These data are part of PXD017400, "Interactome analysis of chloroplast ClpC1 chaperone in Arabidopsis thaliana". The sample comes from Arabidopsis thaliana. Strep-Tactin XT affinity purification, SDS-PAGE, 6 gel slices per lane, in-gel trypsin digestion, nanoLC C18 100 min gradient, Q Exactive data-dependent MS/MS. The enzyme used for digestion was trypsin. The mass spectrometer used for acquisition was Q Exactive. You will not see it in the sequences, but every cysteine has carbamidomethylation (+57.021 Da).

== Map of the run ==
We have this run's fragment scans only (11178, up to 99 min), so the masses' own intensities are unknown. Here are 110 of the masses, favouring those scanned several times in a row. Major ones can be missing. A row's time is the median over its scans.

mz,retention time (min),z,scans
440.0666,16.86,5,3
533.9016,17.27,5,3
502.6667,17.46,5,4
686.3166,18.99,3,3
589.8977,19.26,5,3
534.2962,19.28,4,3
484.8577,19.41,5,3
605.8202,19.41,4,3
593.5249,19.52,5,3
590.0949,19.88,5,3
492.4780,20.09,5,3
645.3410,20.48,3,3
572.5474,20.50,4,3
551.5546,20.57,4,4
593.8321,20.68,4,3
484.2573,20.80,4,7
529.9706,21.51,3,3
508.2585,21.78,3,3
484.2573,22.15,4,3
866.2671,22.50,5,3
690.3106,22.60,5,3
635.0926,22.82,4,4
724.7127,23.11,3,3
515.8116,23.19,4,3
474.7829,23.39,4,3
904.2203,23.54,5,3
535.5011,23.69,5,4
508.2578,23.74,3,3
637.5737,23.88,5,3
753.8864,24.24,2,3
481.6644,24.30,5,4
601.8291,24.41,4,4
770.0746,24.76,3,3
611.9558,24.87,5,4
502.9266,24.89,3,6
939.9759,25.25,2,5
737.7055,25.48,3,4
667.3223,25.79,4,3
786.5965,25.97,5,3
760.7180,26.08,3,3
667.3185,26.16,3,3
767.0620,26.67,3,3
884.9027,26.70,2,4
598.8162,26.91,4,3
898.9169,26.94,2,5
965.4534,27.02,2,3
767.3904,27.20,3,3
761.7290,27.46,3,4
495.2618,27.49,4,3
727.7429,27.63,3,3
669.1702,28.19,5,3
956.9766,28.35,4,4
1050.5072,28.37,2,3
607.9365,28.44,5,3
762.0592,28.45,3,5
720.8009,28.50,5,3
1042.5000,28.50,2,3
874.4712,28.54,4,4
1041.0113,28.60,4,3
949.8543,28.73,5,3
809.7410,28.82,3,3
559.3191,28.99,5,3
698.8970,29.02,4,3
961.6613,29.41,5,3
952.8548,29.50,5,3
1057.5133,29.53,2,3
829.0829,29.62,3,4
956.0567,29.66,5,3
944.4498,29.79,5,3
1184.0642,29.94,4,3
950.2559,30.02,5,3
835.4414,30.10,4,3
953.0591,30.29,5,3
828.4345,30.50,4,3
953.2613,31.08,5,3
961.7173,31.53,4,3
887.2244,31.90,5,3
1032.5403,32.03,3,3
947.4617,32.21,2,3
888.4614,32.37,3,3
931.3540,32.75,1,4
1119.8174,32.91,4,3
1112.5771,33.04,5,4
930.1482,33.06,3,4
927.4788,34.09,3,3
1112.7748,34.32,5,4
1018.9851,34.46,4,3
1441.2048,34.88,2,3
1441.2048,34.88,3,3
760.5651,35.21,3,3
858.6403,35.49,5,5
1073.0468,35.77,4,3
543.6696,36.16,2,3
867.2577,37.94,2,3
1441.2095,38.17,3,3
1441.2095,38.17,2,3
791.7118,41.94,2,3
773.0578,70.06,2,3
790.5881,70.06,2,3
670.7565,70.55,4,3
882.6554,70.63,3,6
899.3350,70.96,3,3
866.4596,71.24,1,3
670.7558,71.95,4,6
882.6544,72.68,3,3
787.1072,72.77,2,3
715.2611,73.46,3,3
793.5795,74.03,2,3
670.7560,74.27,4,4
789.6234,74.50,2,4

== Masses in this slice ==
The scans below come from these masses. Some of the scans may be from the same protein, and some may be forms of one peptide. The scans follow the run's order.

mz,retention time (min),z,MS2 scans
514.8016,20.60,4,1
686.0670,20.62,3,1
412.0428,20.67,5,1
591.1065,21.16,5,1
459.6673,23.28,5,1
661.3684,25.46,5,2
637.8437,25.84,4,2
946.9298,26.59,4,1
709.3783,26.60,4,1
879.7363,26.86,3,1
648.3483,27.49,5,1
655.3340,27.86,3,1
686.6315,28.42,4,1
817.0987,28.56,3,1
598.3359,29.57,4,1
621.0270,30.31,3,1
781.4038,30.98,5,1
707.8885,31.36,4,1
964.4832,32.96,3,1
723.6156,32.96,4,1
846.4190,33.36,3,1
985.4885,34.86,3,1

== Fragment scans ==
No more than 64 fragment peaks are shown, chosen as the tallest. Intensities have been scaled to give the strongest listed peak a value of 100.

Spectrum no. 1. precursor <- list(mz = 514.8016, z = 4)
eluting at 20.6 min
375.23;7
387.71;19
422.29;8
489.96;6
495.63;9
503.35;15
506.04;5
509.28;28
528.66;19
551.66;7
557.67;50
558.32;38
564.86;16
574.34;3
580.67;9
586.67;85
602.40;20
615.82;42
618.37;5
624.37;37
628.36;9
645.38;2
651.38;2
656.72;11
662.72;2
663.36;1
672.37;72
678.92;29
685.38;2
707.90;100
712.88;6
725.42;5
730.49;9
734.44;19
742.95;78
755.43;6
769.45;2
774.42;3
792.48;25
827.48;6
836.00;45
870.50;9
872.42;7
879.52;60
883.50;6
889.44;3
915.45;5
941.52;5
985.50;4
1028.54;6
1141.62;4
Peak labels: 375.23 y(3) +ISR | 602.40 y(5) +VK | 730.49 y(6) +K | 422.29 y(7)++ +L | 564.86 y(9)++ +RE | 678.92 y(11)++ +ID | 742.95 y(12)++ +Q | 495.63 y(12)+++ | 792.48 y(13)++ +V | 528.66 y(13)+++ | 836.00 y(14)++ +S | 557.67 y(14)+++ | 879.52 y(15)++ +S | 586.67 y(15)+++ | 624.37 y(16)+++ +L | 734.44 y(12)-NH3++ | 827.48 y(14)-NH3++ | 870.50 y(15)-H2O++
What it could be:
#1 ANLSSVQIDRELKVKISR (secure)

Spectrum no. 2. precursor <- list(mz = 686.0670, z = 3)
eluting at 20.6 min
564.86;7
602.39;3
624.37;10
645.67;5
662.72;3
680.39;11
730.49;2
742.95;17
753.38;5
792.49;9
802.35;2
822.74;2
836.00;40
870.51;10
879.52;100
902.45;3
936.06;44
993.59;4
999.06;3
Same neutral mass as scan 1, at another charge and at about the same time. Shared peaks include scan 1's y(5), y(6), y(9)++, y(12)++, y(13)++, y(14)++, y(15)++ and y(16)+++.
Peak labels: 602.39 y(5) | 730.49 y(6) +K | 564.86 y(9)++ +REL | 742.95 y(12)++ +QID | 792.49 y(13)++ +V | 836.00 y(14)++ +S | 879.52 y(15)++ +S | 936.06 y(16)++ +L | 624.37 y(16)+++ | 870.51 y(15)-H2O++ | 680.39 precursor-NH3+++
What it could be:
#1 ANLSSVQIDRELKVKISR (probable)

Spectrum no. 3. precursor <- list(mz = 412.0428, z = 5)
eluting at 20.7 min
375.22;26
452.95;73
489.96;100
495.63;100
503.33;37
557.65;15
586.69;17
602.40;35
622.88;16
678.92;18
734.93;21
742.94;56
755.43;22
Same neutral mass as scan 1, at another charge and at about the same time. Recurring here: scan 1's y(5), y(11)++, y(12)++, y(12)+++ and y(15)+++.
Peak labels: 503.33 y(4) | 602.40 y(5) +V | 678.92 y(11)++ | 452.95 y(11)+++ | 742.94 y(12)++ +Q | 495.63 y(12)+++ | 586.69 y(15)+++ +SSV
What it could be:
#1 ANLSSVQIDRELKVKISR (probable)

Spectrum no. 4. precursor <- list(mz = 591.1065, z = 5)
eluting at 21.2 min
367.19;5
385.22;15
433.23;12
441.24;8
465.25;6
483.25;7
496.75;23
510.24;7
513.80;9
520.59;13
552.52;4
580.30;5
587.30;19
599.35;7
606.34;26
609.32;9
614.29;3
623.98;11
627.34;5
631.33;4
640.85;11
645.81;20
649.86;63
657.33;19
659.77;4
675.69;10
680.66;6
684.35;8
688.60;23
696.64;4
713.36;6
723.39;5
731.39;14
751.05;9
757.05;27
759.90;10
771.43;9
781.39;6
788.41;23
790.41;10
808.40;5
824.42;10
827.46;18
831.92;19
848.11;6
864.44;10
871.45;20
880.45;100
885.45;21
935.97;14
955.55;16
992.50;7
Peak labels: 385.22 y(3) +HTK | 599.35 y(5) +TI | 827.46 y(7) +DI | 955.55 y(8) +K | 513.80 y(9)++ +A | 606.34 y(11)++ +GQ | 649.86 y(12)++ +S | 731.39 y(13)++ +Y | 759.90 y(14)++ +G | 788.41 y(15)++ +G | 831.92 y(16)++ +S | 880.45 y(17)++ +P | 587.30 y(17)+++ | 675.69 y(19)+++ +HQ | 757.05 y(21)+++ +MI | 885.45 y(25)+++ | 640.85 y(12)-H2O++ | 871.45 y(17)-H2O++ | 935.97 y(18)-NH3++ | 465.25 b(5)-H2O
What it could be:
#1 SLPNATVMIHQPSGGYSGQAKDITIHTK (secure)

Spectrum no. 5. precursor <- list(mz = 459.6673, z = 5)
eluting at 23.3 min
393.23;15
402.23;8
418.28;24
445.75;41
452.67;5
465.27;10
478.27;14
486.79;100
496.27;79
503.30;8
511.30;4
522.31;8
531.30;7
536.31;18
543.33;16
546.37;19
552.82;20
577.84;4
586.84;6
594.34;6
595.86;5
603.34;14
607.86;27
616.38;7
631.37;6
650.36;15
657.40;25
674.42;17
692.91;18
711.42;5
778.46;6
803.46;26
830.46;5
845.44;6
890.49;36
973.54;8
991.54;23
Peak labels: 546.37 y(5) | 674.42 y(6) +Q | 803.46 y(7) +E | 402.23 y(7)++ | 890.49 y(8) +S | 445.75 y(8)++ | 991.54 y(9) +T | 496.27 y(9)++ | 552.82 y(10)++ +L | 603.34 y(11)++ +T | 503.30 b(4) | 616.38 b(5) +I | 595.86 b(10)++ | 657.40 y(6)-NH3 | 393.23 y(7)-H2O++ | 973.54 y(9)-H2O | 594.34 y(11)-H2O++ | 536.31 b(9)-H2O++ | 586.84 b(10)-H2O++
What it could be:
#1 IKFNIKFPTTLTSEQKTGLK (probable)

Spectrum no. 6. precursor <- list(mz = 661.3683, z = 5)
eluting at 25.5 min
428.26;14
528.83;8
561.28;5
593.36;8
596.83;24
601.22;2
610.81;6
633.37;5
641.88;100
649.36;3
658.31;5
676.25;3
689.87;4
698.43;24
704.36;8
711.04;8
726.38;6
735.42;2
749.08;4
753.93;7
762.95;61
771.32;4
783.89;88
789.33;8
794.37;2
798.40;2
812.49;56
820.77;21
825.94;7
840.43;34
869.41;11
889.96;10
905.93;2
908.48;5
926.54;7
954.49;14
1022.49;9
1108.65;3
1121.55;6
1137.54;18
Peak labels: 528.83 y(9)++ | 593.36 y(10)++ +E | 641.88 y(11)++ +P | 428.26 y(11)+++ | 698.43 y(12)++ +L | 762.95 y(13)++ +E | 812.49 y(14)++ +V | 926.54 y(16)++ +DI | 596.83 b(11)++ | 726.38 b(13)++ +MQ | 783.89 b(14)++ +D | 840.43 b(15)++ +I | 889.96 b(16)++ +V | 954.49 b(17)++ +E | 633.37 y(11)-NH3++ | 753.93 y(13)-H2O++ | 601.22 PEMQD internal
What it could be:
#1 GIMKPRPVSPEMQDIVELPEIARTQALKR (probable)

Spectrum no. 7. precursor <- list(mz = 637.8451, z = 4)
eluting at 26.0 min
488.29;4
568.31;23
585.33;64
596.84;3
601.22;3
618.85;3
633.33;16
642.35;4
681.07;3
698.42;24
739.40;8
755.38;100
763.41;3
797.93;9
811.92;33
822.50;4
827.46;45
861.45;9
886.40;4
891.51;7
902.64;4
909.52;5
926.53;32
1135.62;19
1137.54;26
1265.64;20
Peak labels: 585.33 y(5) | 698.42 y(6) +L | 827.46 y(7) +E | 926.53 y(8) +V | 822.50 b(7) | 909.52 b(8) +S | 1135.62 b(10) +PE | 568.31 b(10)++ | 755.38 b(13)++ +MQD | 811.92 b(14)++ +I | 861.45 b(15)++ +V | 891.51 b(8)-H2O | 601.22 PEMQD internal
What it could be:
#1 IMKPRPVSPEMQDIVELPEIAR (probable)

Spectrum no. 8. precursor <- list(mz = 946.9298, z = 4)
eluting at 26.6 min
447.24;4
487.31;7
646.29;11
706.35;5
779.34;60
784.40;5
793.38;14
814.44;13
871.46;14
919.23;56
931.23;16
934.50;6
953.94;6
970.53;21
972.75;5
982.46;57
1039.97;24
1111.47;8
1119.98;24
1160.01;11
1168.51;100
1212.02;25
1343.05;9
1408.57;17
Peak labels: 487.31 y(4) | 646.29 y(12)++ | 953.94 y(18)++ | 982.46 y(19)++ +G | 1039.97 y(20)++ +N(+0.98) | 1119.98 y(21)++ +C | 1168.51 y(22)++ +P | 779.34 y(22)+++ | 1212.02 y(23)++ +S | 871.46 b(8) | 970.53 b(9) +V | 1111.47 y(21)-NH3++ | 1160.01 y(22)-NH3++
What it could be:
#1 TPLGVFQQVMTCSPCN(+0.98)GTGEISKPCGACSGDGRVR (probable)

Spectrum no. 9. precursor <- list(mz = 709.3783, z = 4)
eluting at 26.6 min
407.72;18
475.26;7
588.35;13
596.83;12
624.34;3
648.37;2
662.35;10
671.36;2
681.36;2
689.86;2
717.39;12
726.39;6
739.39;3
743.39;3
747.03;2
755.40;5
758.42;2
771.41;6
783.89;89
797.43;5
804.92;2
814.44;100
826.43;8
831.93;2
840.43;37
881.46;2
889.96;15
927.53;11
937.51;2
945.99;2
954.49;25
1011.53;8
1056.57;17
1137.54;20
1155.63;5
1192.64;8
Against scan 6, the neutral mass is about 468.32 Da lighter. The peaks in common include that scan's b(11)++, b(14)++, b(15)++, b(16)++ and b(17)++. Shifted by that mass, divided by the ion's charge: scan 6's y(11)++ to 407.72 (y(7)++ here).
Peak labels: 475.26 y(4) | 588.35 y(5) +I | 717.39 y(6) +E | 814.44 y(7) +P | 407.72 y(7)++ | 927.53 y(8) +L | 1056.57 y(9) +E | 1155.63 y(10) +V | 1192.64 b(11) | 596.83 b(11)++ | 662.35 b(12)++ +M | 783.89 b(14)++ +QD | 840.43 b(15)++ +I | 889.96 b(16)++ +V | 954.49 b(17)++ +E | 881.46 b(16)-NH3++
What it could be:
#1 GIMKPRPVSPEMQDIVELPEIARTQ (probable)

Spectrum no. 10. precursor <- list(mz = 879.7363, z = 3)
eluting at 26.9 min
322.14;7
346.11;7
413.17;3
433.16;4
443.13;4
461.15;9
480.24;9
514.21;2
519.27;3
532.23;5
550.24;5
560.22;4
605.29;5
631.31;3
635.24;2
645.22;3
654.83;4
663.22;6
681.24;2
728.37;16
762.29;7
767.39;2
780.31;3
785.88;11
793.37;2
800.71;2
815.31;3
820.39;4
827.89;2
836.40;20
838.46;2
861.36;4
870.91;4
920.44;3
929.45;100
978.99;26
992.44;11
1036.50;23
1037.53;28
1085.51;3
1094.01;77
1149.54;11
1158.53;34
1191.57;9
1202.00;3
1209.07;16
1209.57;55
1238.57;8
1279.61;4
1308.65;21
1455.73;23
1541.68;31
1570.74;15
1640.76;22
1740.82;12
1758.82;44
Peak labels: 480.24 y(4) | 767.39 y(7) +SSI | 1037.53 y(9) +NR | 519.27 y(9)++ | 1209.57 y(11) +GD | 605.29 y(11)++ | 1308.65 y(12) +V | 654.83 y(12)++ | 1455.73 y(13) +F | 728.37 y(13)++ | 1570.74 y(14) +D | 785.88 y(14)++ | 836.40 y(15)++ +T | 1758.82 y(16) +S | 929.45 y(17)++ +V | 978.99 y(18)++ +V | 1036.50 y(19)++ +D | 1094.01 y(20)++ +D | 1158.53 y(21)++ +E | 1209.07 y(22)++ +T | 322.14 b(3) +GYT | 681.24 b(6) +EDD | 780.31 b(7) +V | 1191.57 y(11)-H2O | 827.89 y(15)-NH3++ | 1740.82 y(16)-H2O | 870.91 y(16)-H2O++ | 920.44 y(17)-H2O++ | 1085.51 y(20)-NH3++ | 1149.54 y(21)-H2O++ | 663.22 b(6)-H2O | 762.29 b(7)-H2O | 861.36 b(8)-H2O | 1202.00 b(22)-NH3++ | 461.15 TEDD internal
What it could be:
#1 GYTEDDVVSTDFVGDNRSSIFDAK (secure)

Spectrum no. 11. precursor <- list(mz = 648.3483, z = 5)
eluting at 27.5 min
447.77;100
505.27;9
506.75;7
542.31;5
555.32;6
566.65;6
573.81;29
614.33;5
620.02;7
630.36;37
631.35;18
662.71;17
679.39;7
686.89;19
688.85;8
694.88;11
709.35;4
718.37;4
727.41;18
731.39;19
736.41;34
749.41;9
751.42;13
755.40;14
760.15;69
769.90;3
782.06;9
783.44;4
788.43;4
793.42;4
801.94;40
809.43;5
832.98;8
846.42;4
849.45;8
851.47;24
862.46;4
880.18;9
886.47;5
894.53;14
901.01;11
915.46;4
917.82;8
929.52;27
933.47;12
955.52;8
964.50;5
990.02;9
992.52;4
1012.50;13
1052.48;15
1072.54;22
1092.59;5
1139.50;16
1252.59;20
Peak labels: 894.53 y(9) | 447.77 y(9)++ | 505.27 y(10)++ +D | 573.81 y(11)++ +H | 630.36 y(12)++ +I | 686.89 y(13)++ +I | 751.42 y(14)++ +E | 801.94 y(15)++ +T | 851.47 y(16)++ +V | 901.01 y(17)++ +V | 929.52 y(18)++ +G | 620.02 y(18)+++ | 662.71 y(19)+++ +K | 1139.50 b(10) | 1252.59 b(11) +L | 933.47 b(17)++ | 990.02 b(18)++ +I | 782.06 b(21)+++ +IHD | 992.52 y(10)-NH3 | 793.42 y(15)-NH3++ | 809.43 b(15)-H2O++
What it could be:
#1 SLDFGERNGYLKGVVTEIIHDPGRGAPLAR (probable)

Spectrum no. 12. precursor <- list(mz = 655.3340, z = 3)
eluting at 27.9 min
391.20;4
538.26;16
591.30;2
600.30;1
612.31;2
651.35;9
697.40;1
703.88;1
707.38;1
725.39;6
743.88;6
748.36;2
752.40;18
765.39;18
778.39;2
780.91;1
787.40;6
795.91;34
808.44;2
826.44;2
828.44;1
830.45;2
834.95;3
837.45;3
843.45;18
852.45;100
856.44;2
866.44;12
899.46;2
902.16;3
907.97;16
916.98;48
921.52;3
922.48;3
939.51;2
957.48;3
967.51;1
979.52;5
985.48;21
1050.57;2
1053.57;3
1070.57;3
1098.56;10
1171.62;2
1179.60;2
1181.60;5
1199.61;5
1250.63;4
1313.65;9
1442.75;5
Peak labels: 538.26 y(4) | 651.35 y(5) +L | 765.39 y(6) +N | 866.44 y(7) +T | 979.52 y(8) +L | 1179.60 y(10) +AE | 1250.63 y(11) +A | 703.88 y(12)++ +R | 752.40 y(13)++ +P | 795.91 y(14)++ +S | 852.45 y(15)++ +L | 916.98 y(16)++ +E | 856.44 b(8) | 985.48 b(9) +E | 1098.56 b(10) +L | 1199.61 b(11) +T | 600.30 b(11)++ | 1313.65 b(12) +N | 787.40 b(14)++ +LF | 748.36 y(6)-NH3 | 743.88 y(13)-NH3++ | 843.45 y(15)-H2O++ | 907.97 y(16)-H2O++ | 1181.60 b(11)-H2O | 591.30 b(11)-H2O++ | 828.44 a(8) | 957.48 a(9) | 1070.57 a(10) | 1171.62 a(11)
What it could be:
#1 MELSPRAAELTNLFESR (secure)

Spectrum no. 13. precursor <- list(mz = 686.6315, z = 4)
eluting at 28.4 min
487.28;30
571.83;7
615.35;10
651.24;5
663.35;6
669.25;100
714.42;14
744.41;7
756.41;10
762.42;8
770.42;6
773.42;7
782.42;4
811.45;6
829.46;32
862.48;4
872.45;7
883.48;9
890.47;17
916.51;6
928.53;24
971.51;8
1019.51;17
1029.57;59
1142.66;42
Peak labels: 615.35 y(5) | 714.42 y(6) +V | 829.46 y(7) +D | 928.53 y(8) +V | 1029.57 y(9) +T | 1142.66 y(10) +L | 571.83 y(10)++ | 811.45 y(7)-H2O
What it could be:
#1 EIAGVFGKTTQVQEILTVDVKPGWK (probable)

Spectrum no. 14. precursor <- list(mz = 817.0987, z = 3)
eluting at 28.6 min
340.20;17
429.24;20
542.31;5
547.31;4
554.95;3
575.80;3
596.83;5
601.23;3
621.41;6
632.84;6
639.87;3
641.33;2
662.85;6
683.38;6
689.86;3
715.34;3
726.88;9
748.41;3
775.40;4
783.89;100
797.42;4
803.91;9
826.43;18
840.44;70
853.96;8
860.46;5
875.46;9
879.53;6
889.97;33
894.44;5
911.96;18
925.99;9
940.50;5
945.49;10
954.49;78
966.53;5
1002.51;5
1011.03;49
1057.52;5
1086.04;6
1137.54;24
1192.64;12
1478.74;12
Compared with scan 9, the neutral mass is about 385.21 Da lighter. The peaks in common include that scan's b(11), b(11)++, b(14)++, b(15)++, b(16)++ and b(17)++. Moved by the same mass: scan 9's y(7) to 429.24 (y(4) here), y(8) to 542.31 (y(5) here).
Peak labels: 429.24 y(4) | 542.31 y(5) +L | 879.53 b(8) | 1192.64 b(11) +SPE | 596.83 b(11)++ | 783.89 b(14)++ +MQD | 840.44 b(15)++ +I | 889.97 b(16)++ +V | 954.49 b(17)++ +E | 1011.03 b(18)++ +L | 945.49 b(17)-H2O++ | 1002.51 b(18)-NH3++ | 601.23 PEMQD internal
What it could be:
#1 GIMKPRPVSPEMQDIVELPEIA (probable)

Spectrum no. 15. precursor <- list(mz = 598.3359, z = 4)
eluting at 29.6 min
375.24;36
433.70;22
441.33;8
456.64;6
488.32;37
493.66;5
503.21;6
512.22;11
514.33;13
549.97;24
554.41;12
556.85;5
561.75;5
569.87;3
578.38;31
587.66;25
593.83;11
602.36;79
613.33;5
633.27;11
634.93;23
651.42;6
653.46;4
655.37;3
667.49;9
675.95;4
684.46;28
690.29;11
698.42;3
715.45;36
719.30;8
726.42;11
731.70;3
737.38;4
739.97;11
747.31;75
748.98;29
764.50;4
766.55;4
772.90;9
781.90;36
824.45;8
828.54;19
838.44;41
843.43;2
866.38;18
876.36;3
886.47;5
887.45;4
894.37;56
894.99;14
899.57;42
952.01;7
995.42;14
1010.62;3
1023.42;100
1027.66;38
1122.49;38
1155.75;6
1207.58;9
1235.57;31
Peak labels: 375.24 y(3) +SLR | 488.32 y(4) +L | 602.36 y(5) +N | 715.45 y(6) +L | 828.54 y(7) +I | 899.57 y(8) +A | 1027.66 y(9) +K | 514.33 y(9)++ | 1155.75 y(10) +K | 578.38 y(10)++ | 634.93 y(11)++ +I | 684.46 y(12)++ +V | 456.64 y(12)+++ | 748.98 y(13)++ +E | 633.27 b(5) | 690.29 b(6) +G | 747.31 b(7) +G | 894.37 b(8) +F | 1023.42 b(9) +E | 512.22 b(9)++ | 1122.49 b(10) +V | 561.75 b(10)++ | 1235.57 b(11) +I | 781.90 b(14)++ +KKA | 838.44 b(15)++ +I | 894.99 b(16)++ +L | 952.01 b(17)++ +N | 698.42 y(6)-NH3 | 1010.62 y(9)-NH3 | 569.87 y(10)-NH3++ | 675.95 y(12)-NH3++ | 739.97 y(13)-H2O++ | 876.36 b(8)-H2O | 503.21 b(9)-H2O++ | 737.38 b(13)-H2O++ | 772.90 b(14)-H2O++ | 886.47 b(16)-NH3++ | 866.38 a(8) | 995.42 a(9) | 1207.58 a(11) | 593.83 precursor-H2O++++
What it could be:
#1 SMREEGGFEVIKKAILNLSLR (secure)

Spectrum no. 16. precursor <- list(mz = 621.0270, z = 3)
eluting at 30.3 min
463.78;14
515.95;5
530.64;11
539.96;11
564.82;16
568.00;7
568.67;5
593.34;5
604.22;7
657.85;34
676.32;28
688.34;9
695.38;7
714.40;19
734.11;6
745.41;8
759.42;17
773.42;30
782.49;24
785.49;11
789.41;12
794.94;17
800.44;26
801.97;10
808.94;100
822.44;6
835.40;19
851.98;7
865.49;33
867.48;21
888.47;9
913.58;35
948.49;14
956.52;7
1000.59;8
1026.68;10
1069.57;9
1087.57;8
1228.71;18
Peak labels: 785.49 y(7) | 913.58 y(8) +K | 1026.68 y(9) +L | 688.34 b(6) | 835.40 b(7) +F | 948.49 b(8) +L | 773.42 b(13)++ | 808.94 b(14)++ +A | 865.49 b(15)++ +L | 800.44 b(14)-NH3++
What it could be:
#1 KMELDAFLKERALALI (probable)

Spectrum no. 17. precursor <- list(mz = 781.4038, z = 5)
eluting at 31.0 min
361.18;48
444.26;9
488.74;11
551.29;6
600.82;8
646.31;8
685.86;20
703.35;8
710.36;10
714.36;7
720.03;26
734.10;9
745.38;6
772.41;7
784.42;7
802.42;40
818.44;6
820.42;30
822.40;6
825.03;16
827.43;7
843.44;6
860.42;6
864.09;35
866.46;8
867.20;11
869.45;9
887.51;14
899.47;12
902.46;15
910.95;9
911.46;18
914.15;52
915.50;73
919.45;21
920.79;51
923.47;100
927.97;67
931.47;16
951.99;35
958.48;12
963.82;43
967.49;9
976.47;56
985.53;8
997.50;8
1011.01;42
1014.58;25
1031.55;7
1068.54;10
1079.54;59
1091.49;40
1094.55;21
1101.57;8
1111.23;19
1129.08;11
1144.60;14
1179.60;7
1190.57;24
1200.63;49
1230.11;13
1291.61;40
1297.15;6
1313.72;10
Peak labels: 822.40 y(6) | 919.45 y(7) +P | 976.47 y(8) +G | 488.74 y(8)++ | 1091.49 y(9) +D | 1190.57 y(10) +V | 1291.61 y(11) +T | 646.31 y(11)++ | 710.36 y(12)++ +K | 860.42 y(15)++ +ATQ | 910.95 y(16)++ +T | 967.49 y(17)++ +I | 1011.01 y(18)++ +S | 1079.54 y(19)++ +H | 720.03 y(19)+++ | 1129.08 y(20)++ +V | 1179.60 y(21)++ +T | 1230.11 y(22)++ +T | 820.42 y(22)+++ | 864.09 y(23)+++ +M | 920.79 y(25)+++ +GL | 963.82 y(26)+++ +E | 802.42 b(7) | 915.50 b(8) +I | 1014.58 b(9) +V | 1200.63 b(11) +EG | 600.82 b(11)++ | 1313.72 b(12) +L | 958.48 y(17)-H2O++ | 784.42 b(7)-H2O | 714.36 b(13)-NH3++ | 887.51 a(8)
What it could be:
#1 VINDRFGIVEGLMTTVHSITATQKTVDGPSMKDWR (secure)

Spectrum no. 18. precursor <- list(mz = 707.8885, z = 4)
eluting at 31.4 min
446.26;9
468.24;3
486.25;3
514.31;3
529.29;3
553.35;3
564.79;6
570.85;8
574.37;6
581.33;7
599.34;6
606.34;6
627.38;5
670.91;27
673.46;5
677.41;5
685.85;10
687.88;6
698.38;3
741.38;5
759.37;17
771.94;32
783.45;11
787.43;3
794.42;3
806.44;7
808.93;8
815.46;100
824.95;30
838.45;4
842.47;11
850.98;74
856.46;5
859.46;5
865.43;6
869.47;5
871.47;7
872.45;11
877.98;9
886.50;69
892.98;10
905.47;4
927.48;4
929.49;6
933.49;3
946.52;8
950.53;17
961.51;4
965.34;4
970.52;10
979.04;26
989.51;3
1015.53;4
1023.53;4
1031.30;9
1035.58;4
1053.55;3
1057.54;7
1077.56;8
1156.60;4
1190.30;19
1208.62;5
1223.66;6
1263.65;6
Peak labels: 514.31 y(10)++ | 570.85 y(11)++ +L | 670.91 y(13)++ +SL | 771.94 y(15)++ +MA | 815.46 y(16)++ +S | 850.98 y(17)++ +A | 886.50 y(18)++ +A | 950.53 y(19)++ +Q | 979.04 y(20)++ +G | 1035.58 y(21)++ +L | 486.25 b(5) | 599.34 b(6) +I | 759.37 b(7) +C | 872.45 b(8) +L | 929.49 b(9) +G | 1057.54 b(10) +Q | 627.38 y(5)-NH3 | 842.47 y(17)-NH3++ | 877.98 y(18)-NH3++ | 970.52 y(20)-NH3++ | 468.24 b(5)-H2O | 581.33 b(6)-H2O
What it could be:
#1 SPISTICLGQAASMASLLLAAGAKGQRR (probable)

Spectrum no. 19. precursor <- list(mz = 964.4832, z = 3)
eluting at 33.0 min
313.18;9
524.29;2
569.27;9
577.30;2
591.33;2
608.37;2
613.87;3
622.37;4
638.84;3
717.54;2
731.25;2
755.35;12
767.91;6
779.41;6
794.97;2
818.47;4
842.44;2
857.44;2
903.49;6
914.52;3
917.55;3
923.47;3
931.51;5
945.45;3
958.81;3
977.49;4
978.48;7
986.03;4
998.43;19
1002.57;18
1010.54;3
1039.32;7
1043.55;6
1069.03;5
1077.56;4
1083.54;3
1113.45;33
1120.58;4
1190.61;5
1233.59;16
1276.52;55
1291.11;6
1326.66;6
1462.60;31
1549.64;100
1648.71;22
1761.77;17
Peak labels: 569.27 y(5) | 755.35 y(6) +W | 998.43 y(8) +NE | 1113.45 y(9) +D | 1276.52 y(10) +Y | 1462.60 y(11) +W | 1549.64 y(12) +S | 1648.71 y(13) +V | 1761.77 y(14) +L | 945.45 y(15)++ +K | 1233.59 y(20)++ | 313.18 b(4) | 903.49 b(9) | 1002.57 b(10) +V | 622.37 b(12)++ +KL | 1190.61 b(21)++ | 613.87 b(12)-NH3++ | 958.81 precursor-NH3+++
What it could be:
#1 AGIALSDKFVKLVSWYDNEWGYSSR (secure)

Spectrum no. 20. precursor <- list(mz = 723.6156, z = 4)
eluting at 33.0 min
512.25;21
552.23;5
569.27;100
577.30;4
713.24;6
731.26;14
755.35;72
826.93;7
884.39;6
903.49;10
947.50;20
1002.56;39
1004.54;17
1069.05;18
Same neutral mass as scan 19, at another charge and at about the same time. Recurring here: scan 19's b(9), b(10), y(5) and y(6).
Peak labels: 512.25 y(4) | 569.27 y(5) +G | 755.35 y(6) +W | 884.39 y(7) +E | 903.49 b(9) | 1002.56 b(10) +V | 947.50 b(17)++ | 1004.54 b(18)++ +N | 1069.05 b(19)++ +E
What it could be:
#1 AGIALSDKFVKLVSWYDNEWGYSSR (probable)

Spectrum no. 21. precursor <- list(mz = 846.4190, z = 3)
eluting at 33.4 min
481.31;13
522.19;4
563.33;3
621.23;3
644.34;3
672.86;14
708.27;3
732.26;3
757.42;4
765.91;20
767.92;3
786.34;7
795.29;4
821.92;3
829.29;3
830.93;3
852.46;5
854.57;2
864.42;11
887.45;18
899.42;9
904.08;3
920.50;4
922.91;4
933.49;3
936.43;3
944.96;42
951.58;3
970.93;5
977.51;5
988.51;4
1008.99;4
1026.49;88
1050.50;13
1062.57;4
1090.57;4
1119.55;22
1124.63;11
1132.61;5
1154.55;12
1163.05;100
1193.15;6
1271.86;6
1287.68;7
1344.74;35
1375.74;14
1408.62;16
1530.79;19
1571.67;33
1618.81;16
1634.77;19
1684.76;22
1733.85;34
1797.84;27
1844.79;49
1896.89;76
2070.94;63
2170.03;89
Peak labels: 481.31 y(4) | 1124.63 y(10) | 1287.68 y(11) +Y | 1344.74 y(12) +G | 672.86 y(12)++ | 1530.79 y(13) +W | 765.91 y(13)++ | 887.45 y(15)++ +NE | 944.96 y(16)++ +D | 1026.49 y(17)++ +Y | 1119.55 y(18)++ +W | 1163.05 y(19)++ +S | 2170.03 b(18) | 821.92 y(14)-NH3++ | 1154.55 y(19)-NH3++ | 522.19 YDNE internal
What it could be:
#1 LVSWYDNEWGYSSRVVDLIVH (secure)

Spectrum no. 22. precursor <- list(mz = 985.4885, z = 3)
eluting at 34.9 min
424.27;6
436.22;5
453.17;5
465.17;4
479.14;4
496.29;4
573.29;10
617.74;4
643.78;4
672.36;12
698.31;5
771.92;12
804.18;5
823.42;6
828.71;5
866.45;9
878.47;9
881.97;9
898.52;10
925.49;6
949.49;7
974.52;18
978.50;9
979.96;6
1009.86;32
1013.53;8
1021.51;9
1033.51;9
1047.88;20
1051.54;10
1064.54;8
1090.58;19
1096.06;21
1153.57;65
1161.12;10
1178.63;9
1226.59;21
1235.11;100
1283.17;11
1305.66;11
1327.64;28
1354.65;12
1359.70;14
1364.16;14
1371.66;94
Relative to scan 21, the neutral mass is about 417.21 Da heavier. Moved by the same mass, divided by the ion's charge: that scan's y(4) to 898.52 (y(8) here), y(13)++ to 974.52 (y(17)++ here), y(15)++ to 1096.06 (y(19)++ here), y(16)++ to 1153.57 (y(20)++ here), y(17)++ to 1235.11 (y(21)++ here).
Peak labels: 436.22 y(4) | 573.29 y(5) +H | 672.36 y(6) +V | 898.52 y(8) +LI | 1013.53 y(9) +D | 974.52 y(17)++ | 1096.06 y(19)++ +NE | 1153.57 y(20)++ +D | 1235.11 y(21)++ +Y | 1371.66 y(23)++ +SW | 1226.59 y(21)-NH3++
What it could be:
#1 LVSWYDNEWGYSSRVVDLIVHMSKA (probable)

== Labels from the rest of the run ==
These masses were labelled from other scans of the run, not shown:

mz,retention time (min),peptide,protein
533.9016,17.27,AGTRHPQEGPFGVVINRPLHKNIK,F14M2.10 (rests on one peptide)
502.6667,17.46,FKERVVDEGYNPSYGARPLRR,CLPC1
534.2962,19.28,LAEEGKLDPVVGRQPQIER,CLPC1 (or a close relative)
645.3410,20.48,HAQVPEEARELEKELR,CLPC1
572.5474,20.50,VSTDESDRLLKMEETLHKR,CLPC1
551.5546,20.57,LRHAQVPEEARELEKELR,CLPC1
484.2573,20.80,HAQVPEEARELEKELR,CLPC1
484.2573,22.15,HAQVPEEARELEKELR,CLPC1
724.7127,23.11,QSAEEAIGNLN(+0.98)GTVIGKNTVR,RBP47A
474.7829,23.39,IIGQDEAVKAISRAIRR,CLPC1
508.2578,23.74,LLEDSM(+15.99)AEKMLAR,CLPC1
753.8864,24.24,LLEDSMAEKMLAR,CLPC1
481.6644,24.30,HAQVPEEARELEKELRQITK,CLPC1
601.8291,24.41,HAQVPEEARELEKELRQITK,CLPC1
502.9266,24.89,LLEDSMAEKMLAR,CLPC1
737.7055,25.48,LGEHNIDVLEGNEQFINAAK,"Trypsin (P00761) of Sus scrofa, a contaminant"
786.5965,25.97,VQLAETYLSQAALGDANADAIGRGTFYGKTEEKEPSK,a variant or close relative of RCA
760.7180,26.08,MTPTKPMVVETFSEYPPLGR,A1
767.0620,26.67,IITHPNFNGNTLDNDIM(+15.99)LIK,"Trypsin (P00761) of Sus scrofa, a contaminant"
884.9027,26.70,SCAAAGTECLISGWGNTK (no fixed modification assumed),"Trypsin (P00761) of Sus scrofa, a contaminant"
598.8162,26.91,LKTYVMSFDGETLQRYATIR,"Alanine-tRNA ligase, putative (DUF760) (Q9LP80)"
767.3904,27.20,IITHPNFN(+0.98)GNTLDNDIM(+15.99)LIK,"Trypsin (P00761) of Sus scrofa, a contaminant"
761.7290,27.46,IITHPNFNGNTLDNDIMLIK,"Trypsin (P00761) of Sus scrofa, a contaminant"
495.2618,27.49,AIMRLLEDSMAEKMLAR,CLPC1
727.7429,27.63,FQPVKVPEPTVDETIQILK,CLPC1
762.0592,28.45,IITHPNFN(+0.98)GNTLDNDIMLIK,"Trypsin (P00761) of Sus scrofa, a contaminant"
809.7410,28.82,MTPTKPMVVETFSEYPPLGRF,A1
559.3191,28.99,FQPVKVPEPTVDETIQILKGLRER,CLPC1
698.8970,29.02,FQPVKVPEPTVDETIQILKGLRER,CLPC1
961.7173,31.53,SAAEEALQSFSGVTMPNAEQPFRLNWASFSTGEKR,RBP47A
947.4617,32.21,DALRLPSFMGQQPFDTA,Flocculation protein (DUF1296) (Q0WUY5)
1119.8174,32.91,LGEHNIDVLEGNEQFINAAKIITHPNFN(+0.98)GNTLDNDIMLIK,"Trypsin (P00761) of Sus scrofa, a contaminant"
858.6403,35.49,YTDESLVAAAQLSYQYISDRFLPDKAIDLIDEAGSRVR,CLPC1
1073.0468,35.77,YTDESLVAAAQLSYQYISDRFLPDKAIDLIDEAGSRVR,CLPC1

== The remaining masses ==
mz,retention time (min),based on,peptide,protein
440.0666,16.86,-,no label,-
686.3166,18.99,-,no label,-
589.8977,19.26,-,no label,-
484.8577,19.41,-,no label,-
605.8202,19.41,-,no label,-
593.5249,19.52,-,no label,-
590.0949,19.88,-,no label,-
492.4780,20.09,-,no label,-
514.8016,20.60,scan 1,ANLSSVQIDRELKVKISR,CHLI1
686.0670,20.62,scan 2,ANLSSVQIDRELKVKISR,CHLI1
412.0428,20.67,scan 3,ANLSSVQIDRELKVKISR,CHLI1
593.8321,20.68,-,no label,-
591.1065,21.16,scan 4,SLPNATVMIHQPSGGYSGQAKDITIHTK,CLPP2
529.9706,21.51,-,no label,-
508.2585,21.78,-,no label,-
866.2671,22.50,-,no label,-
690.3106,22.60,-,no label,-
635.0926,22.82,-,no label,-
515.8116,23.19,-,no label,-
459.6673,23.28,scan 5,IKFNIKFPTTLTSEQKTGLK,At2g20550 (Q9SIL4)
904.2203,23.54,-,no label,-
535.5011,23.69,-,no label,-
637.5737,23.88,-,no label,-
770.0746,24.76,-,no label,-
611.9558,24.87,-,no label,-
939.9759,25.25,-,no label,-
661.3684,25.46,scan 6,GIMKPRPVSPEMQDIVELPEIARTQALKR,DM2 domain-containing protein (A0A5S9WY68)
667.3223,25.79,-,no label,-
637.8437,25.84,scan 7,IMKPRPVSPEMQDIVELPEIAR,DM2 domain-containing protein (A0A5S9WY68)
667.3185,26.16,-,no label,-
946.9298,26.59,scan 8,TPLGVFQQVMTCSPCN(+0.98)GTGEISKPCGACSGDGRVR,Uncharacterized protein (A0A5S9Y0X2)
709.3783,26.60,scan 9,GIMKPRPVSPEMQDIVELPEIARTQ,DM2 domain-containing protein (A0A5S9WY68)
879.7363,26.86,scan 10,GYTEDDVVSTDFVGDNRSSIFDAK,GAPC2 (or a close relative)
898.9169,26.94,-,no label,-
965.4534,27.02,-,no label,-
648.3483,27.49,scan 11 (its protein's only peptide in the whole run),SLDFGERNGYLKGVVTEIIHDPGRGAPLAR,RPL8A (or a close relative) (rests on one peptide)
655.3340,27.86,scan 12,MELSPRAAELTNLFESR,ATPA
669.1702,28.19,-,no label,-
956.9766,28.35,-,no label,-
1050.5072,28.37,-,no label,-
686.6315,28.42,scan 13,EIAGVFGKTTQVQEILTVDVKPGWK,At2g20550 (Q9SIL4)
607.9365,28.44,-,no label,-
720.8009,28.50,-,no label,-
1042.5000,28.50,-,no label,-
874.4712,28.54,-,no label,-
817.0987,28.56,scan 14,GIMKPRPVSPEMQDIVELPEIA,DM2 domain-containing protein (A0A5S9WY68)
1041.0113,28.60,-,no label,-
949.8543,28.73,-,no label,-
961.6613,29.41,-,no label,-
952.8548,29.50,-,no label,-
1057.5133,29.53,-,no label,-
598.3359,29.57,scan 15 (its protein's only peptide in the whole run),SMREEGGFEVIKKAILNLSLR,GLN2 (rests on one peptide)
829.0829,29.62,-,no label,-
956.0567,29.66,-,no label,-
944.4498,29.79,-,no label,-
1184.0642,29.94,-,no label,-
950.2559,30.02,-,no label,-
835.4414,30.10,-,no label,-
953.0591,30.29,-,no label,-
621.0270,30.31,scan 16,KMELDAFLKERALALI,ATPA
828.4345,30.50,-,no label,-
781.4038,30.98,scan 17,VINDRFGIVEGLMTTVHSITATQKTVDGPSMKDWR,GAPC2 (or a close relative)
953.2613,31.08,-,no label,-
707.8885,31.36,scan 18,SPISTICLGQAASMASLLLAAGAKGQRR,CLPP2
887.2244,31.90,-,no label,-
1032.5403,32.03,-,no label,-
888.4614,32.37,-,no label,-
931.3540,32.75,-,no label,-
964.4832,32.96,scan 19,AGIALSDKFVKLVSWYDNEWGYSSR,GAPC2 (or a close relative)
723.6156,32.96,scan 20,AGIALSDKFVKLVSWYDNEWGYSSR,GAPC2 (or a close relative)
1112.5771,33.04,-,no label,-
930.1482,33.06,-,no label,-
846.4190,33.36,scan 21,LVSWYDNEWGYSSRVVDLIVH,GAPC2 (or a close relative)
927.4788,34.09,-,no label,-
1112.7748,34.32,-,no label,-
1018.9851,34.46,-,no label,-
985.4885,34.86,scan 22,LVSWYDNEWGYSSRVVDLIVHMSKA,GAPC2 (or a close relative)
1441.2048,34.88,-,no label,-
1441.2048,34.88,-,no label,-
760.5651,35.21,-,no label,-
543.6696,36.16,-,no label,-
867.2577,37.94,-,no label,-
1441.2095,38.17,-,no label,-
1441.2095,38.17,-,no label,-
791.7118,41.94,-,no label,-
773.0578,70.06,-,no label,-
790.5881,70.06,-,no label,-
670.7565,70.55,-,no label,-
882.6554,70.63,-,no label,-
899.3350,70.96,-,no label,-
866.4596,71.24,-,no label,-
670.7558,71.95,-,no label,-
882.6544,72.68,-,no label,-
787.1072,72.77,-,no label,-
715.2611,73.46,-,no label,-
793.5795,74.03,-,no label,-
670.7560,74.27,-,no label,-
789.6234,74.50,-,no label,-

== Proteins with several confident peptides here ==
- Scans 4 and 18: 2 peptides of ATP-dependent Clp protease proteolytic subunit 2, mitochondrial (CLPP2, Q9FN42). These scans cover residues 115-170 of its 241 residues.
- Scans 5 and 13: 2 peptides of At2g20550 (At2g20550, Q9SIL4). These scans cover residues 134-158 and 261-280 of its 284 residues.
- Scans 6, 7, 9 and 14: 4 peptides of DM2 domain-containing protein (At2g14880, A0A5S9WY68). These scans cover residues 64-92 of its 141 residues.
- Scans 10, 17, 19, 20, 21 and 22: 5 peptides of Glyceraldehyde-3-phosphate dehydrogenase GAPC2, cytosolic (GAPC2, Q9FX54). These scans cover residues 167-201 and 279-338 of its 338 residues. Each could also come from a close relative.
- Scans 12 and 16: 2 peptides of ATP synthase subunit alpha, mitochondrial (ATPA, P92549). These scans cover residues 1-17 and 492-507 of its 507 residues.